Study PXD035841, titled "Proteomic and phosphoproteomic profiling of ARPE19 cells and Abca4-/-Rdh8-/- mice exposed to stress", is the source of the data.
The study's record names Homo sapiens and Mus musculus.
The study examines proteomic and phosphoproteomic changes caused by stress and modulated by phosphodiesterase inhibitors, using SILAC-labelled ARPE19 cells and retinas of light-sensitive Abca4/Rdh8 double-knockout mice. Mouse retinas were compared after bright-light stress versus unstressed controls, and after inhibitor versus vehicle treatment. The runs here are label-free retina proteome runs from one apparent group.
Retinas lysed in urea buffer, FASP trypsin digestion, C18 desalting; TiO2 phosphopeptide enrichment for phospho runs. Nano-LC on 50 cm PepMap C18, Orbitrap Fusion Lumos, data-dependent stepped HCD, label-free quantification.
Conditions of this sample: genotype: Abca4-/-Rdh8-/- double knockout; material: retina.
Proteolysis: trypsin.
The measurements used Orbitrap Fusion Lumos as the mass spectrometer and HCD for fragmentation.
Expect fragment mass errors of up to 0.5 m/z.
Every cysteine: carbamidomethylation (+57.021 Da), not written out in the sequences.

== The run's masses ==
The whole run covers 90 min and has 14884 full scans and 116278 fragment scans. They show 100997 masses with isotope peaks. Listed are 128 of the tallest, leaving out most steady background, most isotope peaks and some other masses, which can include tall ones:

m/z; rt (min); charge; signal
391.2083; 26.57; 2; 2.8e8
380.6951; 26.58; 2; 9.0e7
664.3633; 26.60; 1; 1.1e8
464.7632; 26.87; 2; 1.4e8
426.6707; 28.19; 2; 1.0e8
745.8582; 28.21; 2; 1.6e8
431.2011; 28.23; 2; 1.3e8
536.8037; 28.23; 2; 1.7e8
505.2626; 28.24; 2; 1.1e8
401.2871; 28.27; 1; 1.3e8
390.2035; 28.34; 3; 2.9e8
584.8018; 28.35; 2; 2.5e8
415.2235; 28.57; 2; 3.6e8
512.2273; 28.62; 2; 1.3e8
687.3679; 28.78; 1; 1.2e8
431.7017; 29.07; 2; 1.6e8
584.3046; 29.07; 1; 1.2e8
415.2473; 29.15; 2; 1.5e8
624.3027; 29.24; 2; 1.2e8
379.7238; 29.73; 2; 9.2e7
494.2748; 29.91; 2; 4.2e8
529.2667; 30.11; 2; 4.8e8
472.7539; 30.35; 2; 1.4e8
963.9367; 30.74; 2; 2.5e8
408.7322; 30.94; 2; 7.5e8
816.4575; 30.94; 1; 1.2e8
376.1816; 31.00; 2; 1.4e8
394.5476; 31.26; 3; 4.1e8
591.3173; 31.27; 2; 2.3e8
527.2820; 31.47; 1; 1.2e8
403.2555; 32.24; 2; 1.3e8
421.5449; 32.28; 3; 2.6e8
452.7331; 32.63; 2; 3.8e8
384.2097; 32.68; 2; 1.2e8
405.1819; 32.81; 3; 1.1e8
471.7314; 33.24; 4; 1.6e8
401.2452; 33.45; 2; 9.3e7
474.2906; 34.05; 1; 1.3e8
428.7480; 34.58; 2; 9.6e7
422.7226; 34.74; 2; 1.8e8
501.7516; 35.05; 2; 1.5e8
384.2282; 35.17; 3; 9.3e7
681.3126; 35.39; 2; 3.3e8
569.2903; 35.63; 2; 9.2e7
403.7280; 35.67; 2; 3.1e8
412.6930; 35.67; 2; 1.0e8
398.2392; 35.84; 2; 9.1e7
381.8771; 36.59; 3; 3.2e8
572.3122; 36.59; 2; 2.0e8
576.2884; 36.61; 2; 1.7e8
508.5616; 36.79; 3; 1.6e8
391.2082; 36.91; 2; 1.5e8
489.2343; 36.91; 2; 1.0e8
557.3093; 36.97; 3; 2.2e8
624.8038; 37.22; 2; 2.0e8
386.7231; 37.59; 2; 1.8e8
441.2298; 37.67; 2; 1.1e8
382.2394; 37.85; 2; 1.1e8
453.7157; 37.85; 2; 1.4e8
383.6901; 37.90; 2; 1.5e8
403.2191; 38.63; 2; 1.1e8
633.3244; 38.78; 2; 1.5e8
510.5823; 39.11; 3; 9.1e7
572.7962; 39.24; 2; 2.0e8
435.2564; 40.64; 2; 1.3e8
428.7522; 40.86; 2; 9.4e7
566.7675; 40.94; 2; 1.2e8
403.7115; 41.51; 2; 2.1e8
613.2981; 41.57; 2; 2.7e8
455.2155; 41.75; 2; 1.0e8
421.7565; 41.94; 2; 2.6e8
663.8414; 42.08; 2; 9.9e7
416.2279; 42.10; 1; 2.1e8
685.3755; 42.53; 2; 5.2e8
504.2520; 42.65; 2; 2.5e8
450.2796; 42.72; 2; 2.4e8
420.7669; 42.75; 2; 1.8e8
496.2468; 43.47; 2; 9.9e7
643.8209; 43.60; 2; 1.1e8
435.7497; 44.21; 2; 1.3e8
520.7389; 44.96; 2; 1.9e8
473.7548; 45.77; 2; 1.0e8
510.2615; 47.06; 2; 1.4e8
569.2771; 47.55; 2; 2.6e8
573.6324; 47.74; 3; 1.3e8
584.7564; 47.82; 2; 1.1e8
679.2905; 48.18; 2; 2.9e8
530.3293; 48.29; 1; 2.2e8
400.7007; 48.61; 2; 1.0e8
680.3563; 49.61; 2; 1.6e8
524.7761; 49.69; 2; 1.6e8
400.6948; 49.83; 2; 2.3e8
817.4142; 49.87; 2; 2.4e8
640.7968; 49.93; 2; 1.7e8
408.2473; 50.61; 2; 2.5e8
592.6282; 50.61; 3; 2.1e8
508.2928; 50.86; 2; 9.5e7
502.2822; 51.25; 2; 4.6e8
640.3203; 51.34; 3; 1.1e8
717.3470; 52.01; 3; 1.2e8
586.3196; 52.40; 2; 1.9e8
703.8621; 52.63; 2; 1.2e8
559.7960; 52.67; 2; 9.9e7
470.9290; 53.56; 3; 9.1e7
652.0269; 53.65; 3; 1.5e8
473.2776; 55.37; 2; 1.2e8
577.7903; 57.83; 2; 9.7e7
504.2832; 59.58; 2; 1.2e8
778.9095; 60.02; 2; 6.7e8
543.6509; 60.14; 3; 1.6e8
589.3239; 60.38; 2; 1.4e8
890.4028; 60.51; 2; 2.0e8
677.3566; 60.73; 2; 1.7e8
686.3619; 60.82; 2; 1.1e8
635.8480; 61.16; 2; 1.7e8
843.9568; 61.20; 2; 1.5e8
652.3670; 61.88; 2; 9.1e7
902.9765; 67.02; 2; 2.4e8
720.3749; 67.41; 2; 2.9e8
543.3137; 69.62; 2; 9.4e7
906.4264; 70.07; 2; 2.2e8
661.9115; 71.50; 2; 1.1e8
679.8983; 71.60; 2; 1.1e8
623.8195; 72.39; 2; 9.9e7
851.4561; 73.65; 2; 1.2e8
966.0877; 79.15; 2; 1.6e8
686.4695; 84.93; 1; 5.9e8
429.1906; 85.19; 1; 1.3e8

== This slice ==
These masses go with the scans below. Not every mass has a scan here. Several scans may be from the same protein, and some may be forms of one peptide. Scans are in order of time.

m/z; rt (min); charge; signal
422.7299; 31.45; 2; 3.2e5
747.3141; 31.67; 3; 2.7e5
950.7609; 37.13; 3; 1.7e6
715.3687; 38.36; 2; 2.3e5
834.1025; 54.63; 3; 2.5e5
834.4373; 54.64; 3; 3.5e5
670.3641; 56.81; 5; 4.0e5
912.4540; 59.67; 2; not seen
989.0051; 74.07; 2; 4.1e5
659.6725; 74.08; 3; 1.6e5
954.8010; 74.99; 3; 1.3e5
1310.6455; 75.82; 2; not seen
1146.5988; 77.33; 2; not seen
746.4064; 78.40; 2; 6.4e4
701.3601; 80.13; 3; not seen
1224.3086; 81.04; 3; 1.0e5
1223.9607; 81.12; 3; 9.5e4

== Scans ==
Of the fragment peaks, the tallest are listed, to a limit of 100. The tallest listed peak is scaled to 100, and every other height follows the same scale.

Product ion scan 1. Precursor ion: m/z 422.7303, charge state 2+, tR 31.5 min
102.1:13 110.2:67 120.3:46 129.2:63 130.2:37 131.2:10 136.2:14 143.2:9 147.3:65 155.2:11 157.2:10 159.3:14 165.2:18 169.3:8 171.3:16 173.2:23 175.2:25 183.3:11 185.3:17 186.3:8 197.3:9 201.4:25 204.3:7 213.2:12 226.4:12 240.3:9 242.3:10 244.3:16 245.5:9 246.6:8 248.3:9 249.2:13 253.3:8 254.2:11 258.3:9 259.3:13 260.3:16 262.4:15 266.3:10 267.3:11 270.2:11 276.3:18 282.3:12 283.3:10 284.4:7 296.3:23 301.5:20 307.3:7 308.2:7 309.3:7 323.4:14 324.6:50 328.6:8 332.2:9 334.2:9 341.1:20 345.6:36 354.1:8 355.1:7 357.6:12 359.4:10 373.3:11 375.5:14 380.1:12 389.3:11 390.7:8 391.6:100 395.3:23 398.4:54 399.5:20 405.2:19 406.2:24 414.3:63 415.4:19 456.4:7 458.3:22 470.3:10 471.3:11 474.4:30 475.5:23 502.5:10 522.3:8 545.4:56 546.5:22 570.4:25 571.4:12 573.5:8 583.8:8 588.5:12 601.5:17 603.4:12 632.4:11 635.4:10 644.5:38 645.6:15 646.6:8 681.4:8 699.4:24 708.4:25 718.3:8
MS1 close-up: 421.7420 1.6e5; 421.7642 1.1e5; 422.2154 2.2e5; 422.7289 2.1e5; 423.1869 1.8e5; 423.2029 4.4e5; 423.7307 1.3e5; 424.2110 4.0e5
Identified fragments: 175.2 = y(1), 474.4 = y(4), 545.4 = y(5), 644.5 = y(6), 157.2 = y(1)-H2O, 456.4 = y(4)-H2O, 282.3 = b(3)-H2O, 102.1 = a(1), 173.2 = a(2), 546.5 = y(5) 13C, 645.6 = y(6) 13C
Proposed sequence: EAVAEAVR (0.90)

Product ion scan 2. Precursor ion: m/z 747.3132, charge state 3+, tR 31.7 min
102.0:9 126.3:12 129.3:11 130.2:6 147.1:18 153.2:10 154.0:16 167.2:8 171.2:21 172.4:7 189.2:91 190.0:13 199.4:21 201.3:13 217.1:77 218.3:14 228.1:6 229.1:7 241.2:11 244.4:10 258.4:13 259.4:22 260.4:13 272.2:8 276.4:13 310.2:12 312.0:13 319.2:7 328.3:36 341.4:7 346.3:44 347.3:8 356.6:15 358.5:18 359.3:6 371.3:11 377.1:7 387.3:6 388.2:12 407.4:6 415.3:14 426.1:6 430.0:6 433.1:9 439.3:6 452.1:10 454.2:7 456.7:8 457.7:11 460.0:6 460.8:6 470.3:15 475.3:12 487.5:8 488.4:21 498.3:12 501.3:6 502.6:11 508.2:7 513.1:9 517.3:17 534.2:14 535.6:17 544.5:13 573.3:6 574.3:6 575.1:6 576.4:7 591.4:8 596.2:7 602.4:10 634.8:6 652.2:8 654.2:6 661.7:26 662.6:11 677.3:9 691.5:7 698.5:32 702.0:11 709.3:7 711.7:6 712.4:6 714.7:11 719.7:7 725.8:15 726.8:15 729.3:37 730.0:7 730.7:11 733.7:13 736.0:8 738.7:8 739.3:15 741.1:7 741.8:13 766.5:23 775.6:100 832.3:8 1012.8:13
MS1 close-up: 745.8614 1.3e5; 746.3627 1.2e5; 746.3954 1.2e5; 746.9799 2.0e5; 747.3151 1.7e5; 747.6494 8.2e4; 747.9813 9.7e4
Identified fragments: 147.1 = y(1), 276.4 = y(2), 534.2 = y(4), 488.4 = y(8) 2+, 596.2 = y(10) 2+, 217.1 = b(2), 433.1 = b(4), 387.3 = y(3)-H2O, 388.2 = y(3)-NH3, 328.3 = b(3)-H2O, 189.2 = a(2), 346.3 = b(3) or b(6) 2+
Proposed sequence: SEESEEPMETDQNAKEEEK with an M+1 precursor (0.55); else SEESEEPMETDQN[Deamidated]AKEEEK (0.20); else SEESEEPMETDQ[Deamidated]NAKEEEK (0.10); else something else (0.15)

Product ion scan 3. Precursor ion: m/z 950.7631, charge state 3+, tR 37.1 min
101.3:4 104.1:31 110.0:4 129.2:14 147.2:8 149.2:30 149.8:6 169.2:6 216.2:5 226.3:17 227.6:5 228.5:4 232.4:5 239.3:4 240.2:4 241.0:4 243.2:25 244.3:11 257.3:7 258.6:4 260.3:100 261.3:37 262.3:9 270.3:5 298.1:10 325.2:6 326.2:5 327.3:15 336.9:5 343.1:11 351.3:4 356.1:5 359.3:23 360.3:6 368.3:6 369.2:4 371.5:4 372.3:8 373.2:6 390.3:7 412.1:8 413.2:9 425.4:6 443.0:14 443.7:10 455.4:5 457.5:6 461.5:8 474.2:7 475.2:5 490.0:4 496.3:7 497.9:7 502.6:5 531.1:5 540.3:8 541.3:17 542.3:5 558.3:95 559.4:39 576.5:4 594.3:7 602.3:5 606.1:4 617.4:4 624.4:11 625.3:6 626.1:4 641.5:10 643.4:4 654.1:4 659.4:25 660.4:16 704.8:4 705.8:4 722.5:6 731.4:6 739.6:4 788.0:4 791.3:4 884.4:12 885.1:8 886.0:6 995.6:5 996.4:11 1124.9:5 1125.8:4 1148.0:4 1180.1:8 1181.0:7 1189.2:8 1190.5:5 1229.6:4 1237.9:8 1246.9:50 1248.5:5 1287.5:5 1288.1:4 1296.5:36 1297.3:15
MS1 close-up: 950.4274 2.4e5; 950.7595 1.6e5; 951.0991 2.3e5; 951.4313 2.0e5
Identified fragments: 147.2 = y(1), 390.3 = y(3), 558.3 = y(5), 659.4 = y(6), 884.4 = y(8), 443.0 = y(8) 2+, 1189.2 = y(20) 2+, 1246.9 = y(21) 2+, 1296.5 = y(22) 2+, 260.3 = b(2), 359.3 = b(3), 474.2 = b(4), 602.3 = b(5), 731.4 = b(6), 129.2 = y(1)-H2O, 372.3 = y(3)-H2O, 540.3 = y(5)-H2O, 541.3 = y(5)-NH3, 641.5 = y(6)-H2O, 1237.9 = y(21)-H2O 2+, 243.2 = y(2)-H2O or b(2)-NH3, 996.4 = y(17) 2+ or y(9)-NH3, 104.1 = imm(M), 110.0 = imm(H), 360.3 = b(3) 13C, 542.3 = y(5)-NH3 13C, 559.4 = y(5) 13C
Proposed sequence: MQVDQEEPHTEEQQQQ[Deamidated]PQTPAENK (0.30); else MQVDQEEPHTEEQQQQPQTPAENK with an M+1 precursor (0.25); else MQVDQEEPHTEEQQQ[Deamidated]QPQTPAENK (0.15); else MQVDQEEPHTEEQQ[Deamidated]QQPQTPAENK (0.10); else something else (0.20)

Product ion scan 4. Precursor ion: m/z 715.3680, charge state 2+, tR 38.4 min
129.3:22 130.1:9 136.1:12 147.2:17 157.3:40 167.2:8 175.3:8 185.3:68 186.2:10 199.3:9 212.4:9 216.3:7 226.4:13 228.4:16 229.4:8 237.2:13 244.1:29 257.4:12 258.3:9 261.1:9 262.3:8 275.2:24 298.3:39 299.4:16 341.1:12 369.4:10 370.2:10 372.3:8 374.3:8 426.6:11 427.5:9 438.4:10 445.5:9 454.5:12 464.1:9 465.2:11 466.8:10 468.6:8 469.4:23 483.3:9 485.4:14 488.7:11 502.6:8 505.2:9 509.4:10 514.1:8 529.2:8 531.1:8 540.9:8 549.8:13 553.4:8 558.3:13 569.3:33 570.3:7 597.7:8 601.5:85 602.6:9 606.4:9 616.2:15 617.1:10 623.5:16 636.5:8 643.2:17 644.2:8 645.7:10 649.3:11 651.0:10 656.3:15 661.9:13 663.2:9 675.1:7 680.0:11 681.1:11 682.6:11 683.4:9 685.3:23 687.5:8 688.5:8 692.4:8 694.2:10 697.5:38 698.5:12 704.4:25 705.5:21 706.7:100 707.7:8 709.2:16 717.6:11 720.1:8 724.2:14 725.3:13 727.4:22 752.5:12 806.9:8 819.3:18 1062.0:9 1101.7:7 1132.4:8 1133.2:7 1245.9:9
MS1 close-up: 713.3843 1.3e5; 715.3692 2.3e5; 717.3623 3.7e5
Identified fragments: 147.2 = y(1), 275.2 = y(2), 374.3 = y(3), 502.6 = y(4), 704.4 = y(6), 819.3 = y(7), 1132.4 = y(10), 623.5 = y(11) 2+, 680.0 = y(12) 2+, 185.3 = b(2), 298.3 = b(3), 369.4 = b(4), 483.3 = b(5), 167.2 = b(2)-H2O, 157.3 = a(2), 706.7 = prec-H2O 2+, 1133.2 = y(10) 13C
Proposed sequence: ALLANQDSDQVQK (0.99)

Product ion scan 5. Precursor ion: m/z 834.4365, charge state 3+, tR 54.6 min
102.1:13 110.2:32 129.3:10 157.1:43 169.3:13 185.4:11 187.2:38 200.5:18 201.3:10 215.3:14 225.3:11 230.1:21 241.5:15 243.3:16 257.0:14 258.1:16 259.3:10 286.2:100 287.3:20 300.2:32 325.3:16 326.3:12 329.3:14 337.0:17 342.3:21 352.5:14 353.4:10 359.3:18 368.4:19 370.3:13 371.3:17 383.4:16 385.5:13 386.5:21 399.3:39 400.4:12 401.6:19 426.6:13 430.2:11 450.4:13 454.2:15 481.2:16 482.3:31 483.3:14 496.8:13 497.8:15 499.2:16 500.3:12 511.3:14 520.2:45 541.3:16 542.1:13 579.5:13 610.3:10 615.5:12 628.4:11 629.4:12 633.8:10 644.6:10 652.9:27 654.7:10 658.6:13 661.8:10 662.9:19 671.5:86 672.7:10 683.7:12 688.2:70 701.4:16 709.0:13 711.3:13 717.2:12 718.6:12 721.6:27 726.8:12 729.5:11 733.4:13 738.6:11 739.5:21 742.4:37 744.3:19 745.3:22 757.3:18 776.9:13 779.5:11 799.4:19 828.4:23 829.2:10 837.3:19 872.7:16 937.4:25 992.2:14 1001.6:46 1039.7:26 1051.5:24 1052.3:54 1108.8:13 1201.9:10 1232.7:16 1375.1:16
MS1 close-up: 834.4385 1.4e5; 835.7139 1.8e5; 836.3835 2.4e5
Identified fragments: 671.5 = y(6), 742.4 = y(7), 1039.7 = y(10), 652.9 = y(13) 2+, 688.2 = y(14) 2+, 745.3 = y(15) 2+, 1001.6 = y(20) 2+, 1052.3 = y(21) 2+, 1108.8 = y(22) 2+, 1201.9 = y(24) 2+, 157.1 = b(2), 286.2 = b(3), 399.3 = b(4), 628.4 = b(6), 482.3 = b(5)-H2O, 371.3 = a(4), 739.5 = b(7)-H2O or y(22) 3+, 110.2 = imm(H), 400.4 = b(4) 13C, 672.7 = y(6) 13C
Proposed sequence: VGELTQEANALAAGHPAQ[Deamidated]APAINTR (0.45); else VGELTQEANALAAGHPAQAPAINTR with an M+1 precursor (0.35); else VGELTQEAN[Deamidated]ALAAGHPAQAPAINTR (0.15)

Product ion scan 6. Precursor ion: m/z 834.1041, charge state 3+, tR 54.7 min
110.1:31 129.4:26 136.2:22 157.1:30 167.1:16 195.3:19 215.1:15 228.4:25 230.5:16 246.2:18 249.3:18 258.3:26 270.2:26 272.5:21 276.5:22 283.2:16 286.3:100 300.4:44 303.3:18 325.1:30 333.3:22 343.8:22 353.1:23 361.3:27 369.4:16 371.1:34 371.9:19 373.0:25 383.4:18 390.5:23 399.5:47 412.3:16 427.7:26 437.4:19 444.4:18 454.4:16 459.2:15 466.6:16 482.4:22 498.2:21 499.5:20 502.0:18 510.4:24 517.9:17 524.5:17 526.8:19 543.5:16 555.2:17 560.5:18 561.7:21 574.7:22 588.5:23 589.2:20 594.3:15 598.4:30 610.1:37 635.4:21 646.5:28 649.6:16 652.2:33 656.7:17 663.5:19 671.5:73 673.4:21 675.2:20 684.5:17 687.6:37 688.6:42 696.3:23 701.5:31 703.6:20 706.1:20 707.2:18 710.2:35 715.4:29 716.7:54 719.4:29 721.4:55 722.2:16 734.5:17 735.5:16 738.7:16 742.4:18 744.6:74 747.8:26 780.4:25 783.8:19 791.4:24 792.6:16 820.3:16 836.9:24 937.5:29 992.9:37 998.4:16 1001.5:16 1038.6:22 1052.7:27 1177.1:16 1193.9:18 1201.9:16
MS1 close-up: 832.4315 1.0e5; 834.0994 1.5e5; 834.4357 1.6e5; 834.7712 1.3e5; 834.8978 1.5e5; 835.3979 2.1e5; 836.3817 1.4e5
Identified fragments: 390.5 = y(3), 671.5 = y(6), 742.4 = y(7), 1038.6 = y(10), 652.2 = y(13) 2+, 744.6 = y(15) 2+, 1001.5 = y(20) 2+, 701.5 = y(21) 3+, 157.1 = b(2), 286.3 = b(3), 399.5 = b(4), 663.5 = b(14) 2+, 482.4 = b(5)-H2O, 258.3 = a(3) or y(2)-H2O, 780.4 = b(16) 2+ or y(16) 2+, 110.1 = imm(H)
Proposed sequence: VGELTQEANALAAGHPAQAPAINTR (0.99)

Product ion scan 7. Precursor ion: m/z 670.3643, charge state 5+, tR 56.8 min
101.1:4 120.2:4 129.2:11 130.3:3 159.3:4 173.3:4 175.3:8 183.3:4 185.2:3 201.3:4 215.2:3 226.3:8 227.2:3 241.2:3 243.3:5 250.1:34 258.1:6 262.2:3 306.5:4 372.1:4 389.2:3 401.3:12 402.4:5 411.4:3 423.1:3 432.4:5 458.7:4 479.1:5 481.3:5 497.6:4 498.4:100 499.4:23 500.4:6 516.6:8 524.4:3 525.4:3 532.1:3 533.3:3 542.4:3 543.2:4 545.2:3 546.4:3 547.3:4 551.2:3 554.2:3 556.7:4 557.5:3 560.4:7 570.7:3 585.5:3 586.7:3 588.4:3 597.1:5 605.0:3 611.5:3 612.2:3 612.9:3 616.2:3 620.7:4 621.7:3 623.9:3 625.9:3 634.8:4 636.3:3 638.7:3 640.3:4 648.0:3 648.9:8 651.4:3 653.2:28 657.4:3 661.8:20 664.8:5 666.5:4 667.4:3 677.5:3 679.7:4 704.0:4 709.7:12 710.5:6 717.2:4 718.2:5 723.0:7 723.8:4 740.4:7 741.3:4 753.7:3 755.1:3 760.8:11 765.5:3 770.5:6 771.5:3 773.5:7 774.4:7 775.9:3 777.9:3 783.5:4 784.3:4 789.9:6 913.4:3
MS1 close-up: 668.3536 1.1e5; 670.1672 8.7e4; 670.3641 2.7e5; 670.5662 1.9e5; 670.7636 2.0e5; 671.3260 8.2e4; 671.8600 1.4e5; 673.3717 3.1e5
Identified fragments: 175.3 = y(1), 401.3 = y(3), 498.4 = y(4), 250.1 = y(4) 2+, 611.5 = y(5), 432.4 = b(4), 560.4 = b(5), 657.4 = b(6), 770.5 = b(7), 653.2 = b(12) 2+, 709.7 = b(13) 2+, 760.8 = b(22) 3+, 120.2 = imm(F), 402.4 = y(3) 13C, 499.4 = y(4) 13C, 771.5 = b(7) 13C
Proposed sequence: LGFNKPIPKPPDLQPGASNHGISLQEIPPER with an M+1 precursor (0.75); else LGFNKPIPKPPDLQPGASN[Deamidated]HGISLQEIPPER (0.15); else LGFNKPIPKPPDLQPGASNHGISLQ[Deamidated]EIPPER (0.05)
Deamidation and a 13C precursor both add about 1 Da.

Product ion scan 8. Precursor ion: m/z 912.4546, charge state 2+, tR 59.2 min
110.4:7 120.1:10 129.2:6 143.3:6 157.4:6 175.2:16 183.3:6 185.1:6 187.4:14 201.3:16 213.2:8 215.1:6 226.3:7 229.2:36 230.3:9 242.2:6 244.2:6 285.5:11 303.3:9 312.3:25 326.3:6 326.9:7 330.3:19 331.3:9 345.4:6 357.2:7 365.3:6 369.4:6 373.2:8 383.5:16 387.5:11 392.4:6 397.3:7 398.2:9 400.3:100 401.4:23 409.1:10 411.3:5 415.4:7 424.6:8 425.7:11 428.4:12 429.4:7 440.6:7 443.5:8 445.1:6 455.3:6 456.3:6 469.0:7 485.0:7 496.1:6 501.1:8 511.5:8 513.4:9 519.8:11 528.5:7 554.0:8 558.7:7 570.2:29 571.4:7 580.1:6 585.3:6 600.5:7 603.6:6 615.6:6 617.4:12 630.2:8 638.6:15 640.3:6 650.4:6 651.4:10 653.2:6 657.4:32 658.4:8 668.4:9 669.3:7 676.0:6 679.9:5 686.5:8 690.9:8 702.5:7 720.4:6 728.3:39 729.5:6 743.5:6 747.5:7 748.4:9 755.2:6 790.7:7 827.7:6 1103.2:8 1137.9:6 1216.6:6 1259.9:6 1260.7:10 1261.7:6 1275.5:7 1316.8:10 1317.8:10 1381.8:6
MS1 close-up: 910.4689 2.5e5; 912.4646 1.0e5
Identified fragments: 175.2 = y(1), 303.3 = y(2), 400.3 = y(3), 513.4 = y(4), 657.4 = y(6), 728.3 = y(7), 690.9 = y(13) 2+, 747.5 = y(14) 2+, 229.2 = b(2), 330.3 = b(3), 443.5 = b(4), 686.5 = b(7), 312.3 = b(3)-H2O, 668.4 = b(7)-H2O, 415.4 = a(4), 401.4 = y(3) 13C, 729.5 = y(7) 13C
Proposed sequence: VETIGDAYM[Oxidation]VASGLPQR with an M+1 precursor (0.99)

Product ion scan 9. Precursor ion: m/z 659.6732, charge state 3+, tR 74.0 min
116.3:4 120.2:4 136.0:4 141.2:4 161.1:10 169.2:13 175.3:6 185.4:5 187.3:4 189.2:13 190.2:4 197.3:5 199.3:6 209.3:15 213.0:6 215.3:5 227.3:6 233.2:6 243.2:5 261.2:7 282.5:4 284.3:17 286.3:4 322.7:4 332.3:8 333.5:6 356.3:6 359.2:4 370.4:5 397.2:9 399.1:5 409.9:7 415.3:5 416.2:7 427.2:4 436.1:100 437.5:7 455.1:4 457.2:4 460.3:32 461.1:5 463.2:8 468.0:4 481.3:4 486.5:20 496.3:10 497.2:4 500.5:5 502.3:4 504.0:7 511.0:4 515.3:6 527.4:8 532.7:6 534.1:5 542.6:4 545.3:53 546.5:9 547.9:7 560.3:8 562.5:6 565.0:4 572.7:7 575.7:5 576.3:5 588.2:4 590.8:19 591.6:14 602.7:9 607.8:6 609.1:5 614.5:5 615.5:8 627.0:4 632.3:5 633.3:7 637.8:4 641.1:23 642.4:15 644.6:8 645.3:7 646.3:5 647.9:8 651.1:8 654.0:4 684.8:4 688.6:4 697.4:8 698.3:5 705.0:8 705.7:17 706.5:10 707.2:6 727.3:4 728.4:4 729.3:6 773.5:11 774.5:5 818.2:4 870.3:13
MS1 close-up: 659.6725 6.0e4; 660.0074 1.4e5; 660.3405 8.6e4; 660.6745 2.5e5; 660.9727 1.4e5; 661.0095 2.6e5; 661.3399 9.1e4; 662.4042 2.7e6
Identified fragments: 416.2 = y(3), 515.3 = y(4), 773.5 = y(6), 870.3 = y(7), 436.1 = y(7) 2+, 486.5 = y(8) 2+, 189.2 = b(2), 602.7 = b(11) 2+, 545.3 = b(10)-H2O 2+, 161.1 = a(2), 774.5 = y(6) 13C
Proposed sequence: STPYAMLELTPEEVIQR (0.99)

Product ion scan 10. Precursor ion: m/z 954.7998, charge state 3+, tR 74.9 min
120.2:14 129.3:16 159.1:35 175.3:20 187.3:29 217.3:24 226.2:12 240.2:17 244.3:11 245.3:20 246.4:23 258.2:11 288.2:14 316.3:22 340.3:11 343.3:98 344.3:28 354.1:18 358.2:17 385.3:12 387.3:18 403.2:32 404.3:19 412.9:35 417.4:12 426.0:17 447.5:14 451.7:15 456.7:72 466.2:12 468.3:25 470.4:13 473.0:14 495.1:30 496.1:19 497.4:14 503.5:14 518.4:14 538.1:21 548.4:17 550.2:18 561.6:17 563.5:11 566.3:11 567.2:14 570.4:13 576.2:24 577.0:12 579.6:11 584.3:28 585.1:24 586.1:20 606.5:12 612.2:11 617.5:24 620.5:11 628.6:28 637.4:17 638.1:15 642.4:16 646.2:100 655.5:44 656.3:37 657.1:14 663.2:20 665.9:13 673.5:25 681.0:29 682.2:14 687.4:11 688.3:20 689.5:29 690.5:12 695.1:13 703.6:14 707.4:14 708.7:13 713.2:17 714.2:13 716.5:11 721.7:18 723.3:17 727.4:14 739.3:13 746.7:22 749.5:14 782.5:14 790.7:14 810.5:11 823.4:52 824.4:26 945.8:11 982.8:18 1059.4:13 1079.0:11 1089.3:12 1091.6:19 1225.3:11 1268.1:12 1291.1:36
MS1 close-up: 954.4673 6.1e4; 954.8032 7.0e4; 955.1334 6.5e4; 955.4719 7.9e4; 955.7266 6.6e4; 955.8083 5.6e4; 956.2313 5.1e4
Identified fragments: 175.3 = y(1), 246.4 = y(2), 343.3 = y(3), 456.7 = y(4), 584.3 = y(5), 655.5 = y(6), 823.4 = y(8), 1291.1 = y(12), 646.2 = y(12) 2+, 689.5 = y(13) 2+, 746.7 = y(14) 2+, 187.3 = b(2), 288.2 = b(3), 403.2 = b(4), 566.3 = b(5), 385.3 = b(4)-H2O, 548.4 = b(5)-H2O, 810.5 = b(7)-H2O, 159.1 = a(2), 120.2 = imm(F), 824.4 = y(8) 13C
Proposed sequence: SVTDYDFAPFLNNSPQQNPAAQIPAR with an M+1 precursor (0.45); else SVTDYDFAPFLN[Deamidated]NSPQQNPAAQIPAR (0.15); else SVTDYDFAPFLNN[Deamidated]SPQQNPAAQIPAR (0.15); else something else (0.25)

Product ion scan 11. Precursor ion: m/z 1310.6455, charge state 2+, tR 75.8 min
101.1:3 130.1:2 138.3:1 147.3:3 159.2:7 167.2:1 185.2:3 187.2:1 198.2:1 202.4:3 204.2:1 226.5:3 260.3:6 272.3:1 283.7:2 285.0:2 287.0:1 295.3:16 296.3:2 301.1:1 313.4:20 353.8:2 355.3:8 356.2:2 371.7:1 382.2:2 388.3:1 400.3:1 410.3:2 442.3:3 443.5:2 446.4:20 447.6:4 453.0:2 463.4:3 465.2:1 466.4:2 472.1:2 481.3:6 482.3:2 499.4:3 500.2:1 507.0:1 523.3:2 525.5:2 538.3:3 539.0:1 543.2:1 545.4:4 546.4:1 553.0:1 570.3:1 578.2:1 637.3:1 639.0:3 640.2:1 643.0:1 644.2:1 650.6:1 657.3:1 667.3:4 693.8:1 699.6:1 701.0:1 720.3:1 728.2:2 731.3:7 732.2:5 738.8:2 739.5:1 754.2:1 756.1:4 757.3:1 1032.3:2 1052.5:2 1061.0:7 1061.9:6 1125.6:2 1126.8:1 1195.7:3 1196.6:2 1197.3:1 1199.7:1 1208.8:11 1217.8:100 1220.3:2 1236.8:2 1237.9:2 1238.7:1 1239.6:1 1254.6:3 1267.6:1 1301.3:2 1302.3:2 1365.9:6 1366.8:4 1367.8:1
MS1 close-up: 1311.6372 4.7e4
Identified fragments: 147.3 = y(1), 260.3 = y(2), 446.4 = y(3), 545.4 = y(4), 731.3 = y(5), 1195.7 = y(9), 1365.9 = y(11), 1061.0 = y(18) 2+, 499.4 = b(5), 1254.6 = b(12), 481.3 = b(5)-H2O, 500.2 = b(5) 13C, 546.4 = y(4) 13C, 1196.6 = y(9) 13C, 1366.8 = y(11) 13C
Proposed sequence: SVPSQPQESTNVGLYEGDWVWLK with an M+1 precursor (0.95)

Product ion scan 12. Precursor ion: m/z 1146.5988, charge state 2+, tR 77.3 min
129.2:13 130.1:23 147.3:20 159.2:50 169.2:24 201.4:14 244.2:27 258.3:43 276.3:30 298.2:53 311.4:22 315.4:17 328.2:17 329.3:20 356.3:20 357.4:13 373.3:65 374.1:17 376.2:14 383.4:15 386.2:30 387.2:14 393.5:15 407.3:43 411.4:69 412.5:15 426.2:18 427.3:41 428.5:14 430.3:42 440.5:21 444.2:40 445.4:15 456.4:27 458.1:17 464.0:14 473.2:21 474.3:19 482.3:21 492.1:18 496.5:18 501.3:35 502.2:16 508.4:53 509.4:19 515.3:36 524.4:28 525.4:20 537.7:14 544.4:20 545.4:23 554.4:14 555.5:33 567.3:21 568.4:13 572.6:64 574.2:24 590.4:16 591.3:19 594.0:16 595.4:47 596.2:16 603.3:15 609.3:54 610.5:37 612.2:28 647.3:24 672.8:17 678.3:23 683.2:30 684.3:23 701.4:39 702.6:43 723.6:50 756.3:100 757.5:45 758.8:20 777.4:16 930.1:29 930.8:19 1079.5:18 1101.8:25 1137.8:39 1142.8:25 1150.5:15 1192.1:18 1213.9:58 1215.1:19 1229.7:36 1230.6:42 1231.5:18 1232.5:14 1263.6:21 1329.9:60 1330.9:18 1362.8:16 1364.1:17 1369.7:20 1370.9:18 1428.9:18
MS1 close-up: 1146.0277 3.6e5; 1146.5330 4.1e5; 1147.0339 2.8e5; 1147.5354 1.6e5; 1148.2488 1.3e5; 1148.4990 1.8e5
Identified fragments: 276.3 = y(2), 430.3 = y(4), 590.4 = y(5), 647.3 = y(6), 1142.8 = y(10), 1213.9 = y(11), 1369.7 = y(13), 169.2 = b(2), 298.2 = b(3), 411.4 = b(4), 524.4 = b(5), 595.4 = b(6), 723.6 = b(7), 1079.5 = b(11), 1263.6 = b(13), 1362.8 = b(14), 315.4 = y(3)-H2O, 383.4 = a(4), 496.5 = a(5), 1137.8 = prec-H2O 2+, 159.2 = imm(W), 412.5 = b(4) 13C, 596.2 = b(6) 13C
Proposed sequence: PAELLAQEAGVALVPWGCPGTR (0.99)

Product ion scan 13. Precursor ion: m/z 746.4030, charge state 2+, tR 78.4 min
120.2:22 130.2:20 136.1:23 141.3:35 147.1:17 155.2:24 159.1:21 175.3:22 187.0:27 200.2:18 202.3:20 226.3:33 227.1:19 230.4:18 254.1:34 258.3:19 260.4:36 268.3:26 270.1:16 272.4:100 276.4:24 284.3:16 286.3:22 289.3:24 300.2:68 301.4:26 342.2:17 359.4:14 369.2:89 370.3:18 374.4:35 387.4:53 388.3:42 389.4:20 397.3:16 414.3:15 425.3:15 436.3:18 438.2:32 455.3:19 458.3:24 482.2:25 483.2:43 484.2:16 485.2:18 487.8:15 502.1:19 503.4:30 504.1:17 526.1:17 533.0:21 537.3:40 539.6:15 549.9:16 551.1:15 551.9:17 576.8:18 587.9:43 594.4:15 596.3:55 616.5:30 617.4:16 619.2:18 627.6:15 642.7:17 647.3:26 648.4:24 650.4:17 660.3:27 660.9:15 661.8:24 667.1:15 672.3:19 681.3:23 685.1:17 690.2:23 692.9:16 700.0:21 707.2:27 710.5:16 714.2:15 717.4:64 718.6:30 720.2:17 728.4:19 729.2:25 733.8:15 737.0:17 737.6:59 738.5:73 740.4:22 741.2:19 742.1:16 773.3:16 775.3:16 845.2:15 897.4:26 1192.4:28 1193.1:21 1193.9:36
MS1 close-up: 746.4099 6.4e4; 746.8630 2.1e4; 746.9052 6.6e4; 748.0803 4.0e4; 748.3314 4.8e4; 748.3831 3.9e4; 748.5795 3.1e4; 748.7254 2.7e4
Identified fragments: 175.3 = y(1), 289.3 = y(2), 503.4 = y(4), 616.5 = y(5), 717.4 = y(6), 690.2 = y(11) 2+, 300.2 = b(2), 387.4 = b(3), 647.3 = b(5), 369.2 = b(3)-H2O, 482.2 = b(4)-H2O, 272.4 = a(2), 359.4 = a(3) or y(6) 2+, 737.6 = prec-H2O 2+, 120.2 = imm(F), 159.1 = imm(W), 370.3 = b(3)-H2O 13C, 617.4 = y(5) 13C
Proposed sequence: LWSLFQTLDVNR (0.99)

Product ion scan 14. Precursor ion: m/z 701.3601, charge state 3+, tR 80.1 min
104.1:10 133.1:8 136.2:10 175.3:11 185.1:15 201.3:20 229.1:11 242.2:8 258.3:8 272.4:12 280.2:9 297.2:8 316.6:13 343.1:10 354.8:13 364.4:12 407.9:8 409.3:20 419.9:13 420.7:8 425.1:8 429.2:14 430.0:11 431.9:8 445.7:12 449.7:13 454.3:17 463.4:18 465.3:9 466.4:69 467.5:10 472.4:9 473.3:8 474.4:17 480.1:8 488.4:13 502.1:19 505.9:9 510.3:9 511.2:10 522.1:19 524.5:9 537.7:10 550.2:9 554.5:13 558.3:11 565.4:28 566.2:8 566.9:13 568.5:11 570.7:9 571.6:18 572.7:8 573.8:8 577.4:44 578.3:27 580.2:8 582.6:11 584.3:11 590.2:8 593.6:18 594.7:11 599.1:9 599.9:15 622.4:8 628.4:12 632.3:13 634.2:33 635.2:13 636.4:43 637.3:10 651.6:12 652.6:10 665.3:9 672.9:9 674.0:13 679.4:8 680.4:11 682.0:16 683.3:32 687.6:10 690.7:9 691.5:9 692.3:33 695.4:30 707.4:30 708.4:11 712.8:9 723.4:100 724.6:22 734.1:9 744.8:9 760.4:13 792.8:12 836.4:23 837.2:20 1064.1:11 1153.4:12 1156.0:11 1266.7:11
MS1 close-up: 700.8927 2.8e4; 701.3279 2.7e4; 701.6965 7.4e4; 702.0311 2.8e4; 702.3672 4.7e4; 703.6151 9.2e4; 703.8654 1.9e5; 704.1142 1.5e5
Identified fragments: 175.3 = y(1), 466.4 = y(4), 565.4 = y(5), 636.4 = y(6), 723.4 = y(7), 836.4 = y(8), 280.2 = b(3), 297.2 = b(6) 2+, 707.4 = b(7), 419.9 = b(8) 2+, 463.4 = b(9) 2+, 577.4 = b(11) 2+, 1266.7 = b(12), 634.2 = b(12) 2+, 690.7 = b(13) 2+, 734.1 = b(14) 2+, 679.4 = a(7), 409.3 = y(3) or b(4), 104.1 = imm(M), 467.5 = y(4) 13C, 566.2 = y(5) 13C, 637.3 = y(6) 13C, 708.4 = b(7) 13C, 724.6 = y(7) 13C
Proposed sequence: HAAEIANMSLDILSAVGSFR (0.99)

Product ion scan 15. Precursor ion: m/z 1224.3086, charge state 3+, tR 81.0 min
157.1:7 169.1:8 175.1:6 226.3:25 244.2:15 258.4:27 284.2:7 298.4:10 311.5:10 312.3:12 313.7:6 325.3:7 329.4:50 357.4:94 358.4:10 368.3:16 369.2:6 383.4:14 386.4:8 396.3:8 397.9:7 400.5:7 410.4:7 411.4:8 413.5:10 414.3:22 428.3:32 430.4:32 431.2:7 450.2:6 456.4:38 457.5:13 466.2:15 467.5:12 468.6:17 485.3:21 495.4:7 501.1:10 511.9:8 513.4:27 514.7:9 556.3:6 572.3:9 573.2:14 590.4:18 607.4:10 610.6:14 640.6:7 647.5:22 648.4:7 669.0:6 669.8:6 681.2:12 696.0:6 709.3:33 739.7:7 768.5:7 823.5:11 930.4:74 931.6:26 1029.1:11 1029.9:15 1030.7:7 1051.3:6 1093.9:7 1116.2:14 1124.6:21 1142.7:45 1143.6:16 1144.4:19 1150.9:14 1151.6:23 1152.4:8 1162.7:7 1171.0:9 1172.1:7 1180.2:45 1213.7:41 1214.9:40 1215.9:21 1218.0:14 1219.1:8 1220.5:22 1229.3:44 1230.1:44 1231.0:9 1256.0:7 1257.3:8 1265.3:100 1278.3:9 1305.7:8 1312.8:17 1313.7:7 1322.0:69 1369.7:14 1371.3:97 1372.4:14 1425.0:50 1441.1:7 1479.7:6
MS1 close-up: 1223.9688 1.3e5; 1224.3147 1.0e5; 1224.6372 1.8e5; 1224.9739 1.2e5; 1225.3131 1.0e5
Relative to scan 12, the neutral mass is about 1378.72 Da heavier. The peaks in common include that scan's y(4), y(5), y(6), y(10), y(11) and y(13).
Identified fragments: 430.4 = y(4), 590.4 = y(5), 647.5 = y(6), 930.4 = y(8), 1142.7 = y(10), 1213.7 = y(11), 607.4 = y(11) 2+, 1312.8 = y(12), 1369.7 = y(13), 1425.0 = y(27) 2+, 244.2 = b(3), 357.4 = b(4), 456.4 = b(5), 513.4 = b(6), 610.6 = b(7), 823.5 = b(9), 1116.2 = b(22) 2+, 1151.6 = b(23) 2+, 1180.2 = b(24) 2+, 1230.1 = b(25) 2+, 1265.3 = b(26) 2+, 1322.0 = b(27) 2+, 1371.3 = b(28) 2+, 572.3 = y(5)-H2O, 1124.6 = y(10)-H2O, 169.1 = b(2)-H2O, 226.3 = b(3)-H2O, 495.4 = b(6)-H2O, 428.3 = a(5), 358.4 = b(4) 13C, 431.2 = y(4) 13C, 457.5 = b(5) 13C, 648.4 = y(6) 13C, 931.6 = y(8) 13C, 1143.6 = y(10) 13C, 1313.7 = y(12) 13C
Proposed sequence: VSGLVGPVNPAACRPAELLAQ[Deamidated]EAGVALVPWGCPGTR (0.70); else VSGLVGPVNPAACRPAELLAQEAGVALVPWGCPGTR with an M+1 precursor (0.10); else something else (0.20)

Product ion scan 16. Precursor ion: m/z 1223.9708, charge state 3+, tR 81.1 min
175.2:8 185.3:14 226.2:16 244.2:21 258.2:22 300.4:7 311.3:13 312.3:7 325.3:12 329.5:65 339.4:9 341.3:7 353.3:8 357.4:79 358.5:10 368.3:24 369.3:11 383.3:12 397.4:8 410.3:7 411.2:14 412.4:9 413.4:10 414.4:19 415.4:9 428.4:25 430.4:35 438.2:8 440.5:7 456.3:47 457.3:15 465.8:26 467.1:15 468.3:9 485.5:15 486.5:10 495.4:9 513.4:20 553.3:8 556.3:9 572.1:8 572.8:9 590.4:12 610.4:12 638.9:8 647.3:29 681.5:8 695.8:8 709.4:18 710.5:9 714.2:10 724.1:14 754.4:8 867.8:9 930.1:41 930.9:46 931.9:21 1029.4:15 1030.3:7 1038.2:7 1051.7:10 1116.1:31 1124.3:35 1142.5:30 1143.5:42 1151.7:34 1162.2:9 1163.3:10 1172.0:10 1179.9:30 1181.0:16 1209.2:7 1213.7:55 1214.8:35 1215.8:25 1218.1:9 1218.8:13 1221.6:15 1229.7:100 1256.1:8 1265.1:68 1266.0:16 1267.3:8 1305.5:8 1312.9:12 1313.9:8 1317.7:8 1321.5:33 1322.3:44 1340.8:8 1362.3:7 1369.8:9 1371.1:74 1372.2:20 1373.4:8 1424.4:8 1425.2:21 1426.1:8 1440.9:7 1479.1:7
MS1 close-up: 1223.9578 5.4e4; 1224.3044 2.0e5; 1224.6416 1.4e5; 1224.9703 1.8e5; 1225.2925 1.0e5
Compared with scan 12, this peptide measures about 1377.71 Da heavier. Shared peaks include that scan's y(4), y(5), y(6), y(10), y(11) and y(13).
Identified fragments: 175.2 = y(1), 430.4 = y(4), 590.4 = y(5), 647.3 = y(6), 465.8 = y(8) 2+, 1029.4 = y(9), 1142.5 = y(10), 1213.7 = y(11), 1369.8 = y(13), 1440.9 = y(14), 1424.4 = y(27) 2+, 1162.2 = y(34) 3+, 244.2 = b(3), 357.4 = b(4), 456.3 = b(5), 513.4 = b(6), 610.4 = b(7), 709.4 = b(8), 1179.9 = b(24) 2+, 1265.1 = b(26) 2+, 1321.5 = b(27) 2+, 1371.1 = b(28) 2+, 258.2 = y(2)-H2O, 226.2 = b(3)-H2O, 438.2 = b(5)-H2O, 495.4 = b(6)-H2O, 428.4 = a(5), 1312.9 = y(12) or b(27)-NH3 2+, 1218.1 = prec-H2O 3+, 358.5 = b(4) 13C, 457.3 = b(5) 13C, 710.5 = b(8) 13C, 1030.3 = y(9) 13C, 1214.8 = y(11) 13C
Proposed sequence: VSGLVGPVNPAACRPAELLAQEAGVALVPWGCPGTR (0.99)

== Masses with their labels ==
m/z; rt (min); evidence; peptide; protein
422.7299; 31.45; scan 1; EAVAEAVR; Sars2
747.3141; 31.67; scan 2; SEESEEPMETDQNAKEEEK with an M+1 precursor (modification uncertain); Hspa4
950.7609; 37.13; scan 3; MQVDQEEPHTEEQQQQ[Deamidated]PQTPAENK (only a guess); Hspa4, if the peptide is right
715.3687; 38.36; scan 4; ALLANQDSDQVQK; Sars2
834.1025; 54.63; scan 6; VGELTQEANALAAGHPAQAPAINTR; Sptbn2
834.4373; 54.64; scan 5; VGELTQEANALAAGHPAQ[Deamidated]APAINTR (modification uncertain); Sptbn2
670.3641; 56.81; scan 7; LGFNKPIPKPPDLQPGASNHGISLQEIPPER with an M+1 precursor (uncertain); Gucy2e
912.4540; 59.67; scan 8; VETIGDAYM[Oxidation]VASGLPQR with an M+1 precursor; Gucy2e (or a close relative)
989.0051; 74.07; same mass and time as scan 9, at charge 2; STPYAMLELTPEEVIQR; Gucy2e
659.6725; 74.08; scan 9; STPYAMLELTPEEVIQR; Gucy2e
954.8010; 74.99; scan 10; SVTDYDFAPFLNNSPQQNPAAQIPAR with an M+1 precursor (only a guess); Myo6, if the peptide is right
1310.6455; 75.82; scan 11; SVPSQPQESTNVGLYEGDWVWLK with an M+1 precursor; Gucy2e
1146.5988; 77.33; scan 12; PAELLAQEAGVALVPWGCPGTR; Gucy2e
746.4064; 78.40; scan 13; LWSLFQTLDVNR; Slc25a25 (or a close relative)
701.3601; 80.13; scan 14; HAAEIANMSLDILSAVGSFR; Gucy2e
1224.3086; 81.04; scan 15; VSGLVGPVNPAACRPAELLAQ[Deamidated]EAGVALVPWGCPGTR (uncertain); Gucy2e, if the peptide is right
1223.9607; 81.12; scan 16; VSGLVGPVNPAACRPAELLAQEAGVALVPWGCPGTR; Gucy2e

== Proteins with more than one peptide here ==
- Scans 1 and 4: 2 peptides of Serine--tRNA ligase, mitochondrial (Sars2, Q9JJL8). These scans cover residues 111-131 of its 518 residues.
- Scans 7, 8, 9, 11, 12, 14 and 16: 7 peptides of Retinal guanylyl cyclase 1 (Gucy2e, P52785). These scans cover residues 124-159, 544-566, 746-762, 927-943, 948-967 and 1063-1093 of its 1108 residues. 1 of the peptides could also come from a close relative. Scan 15 may belong here too.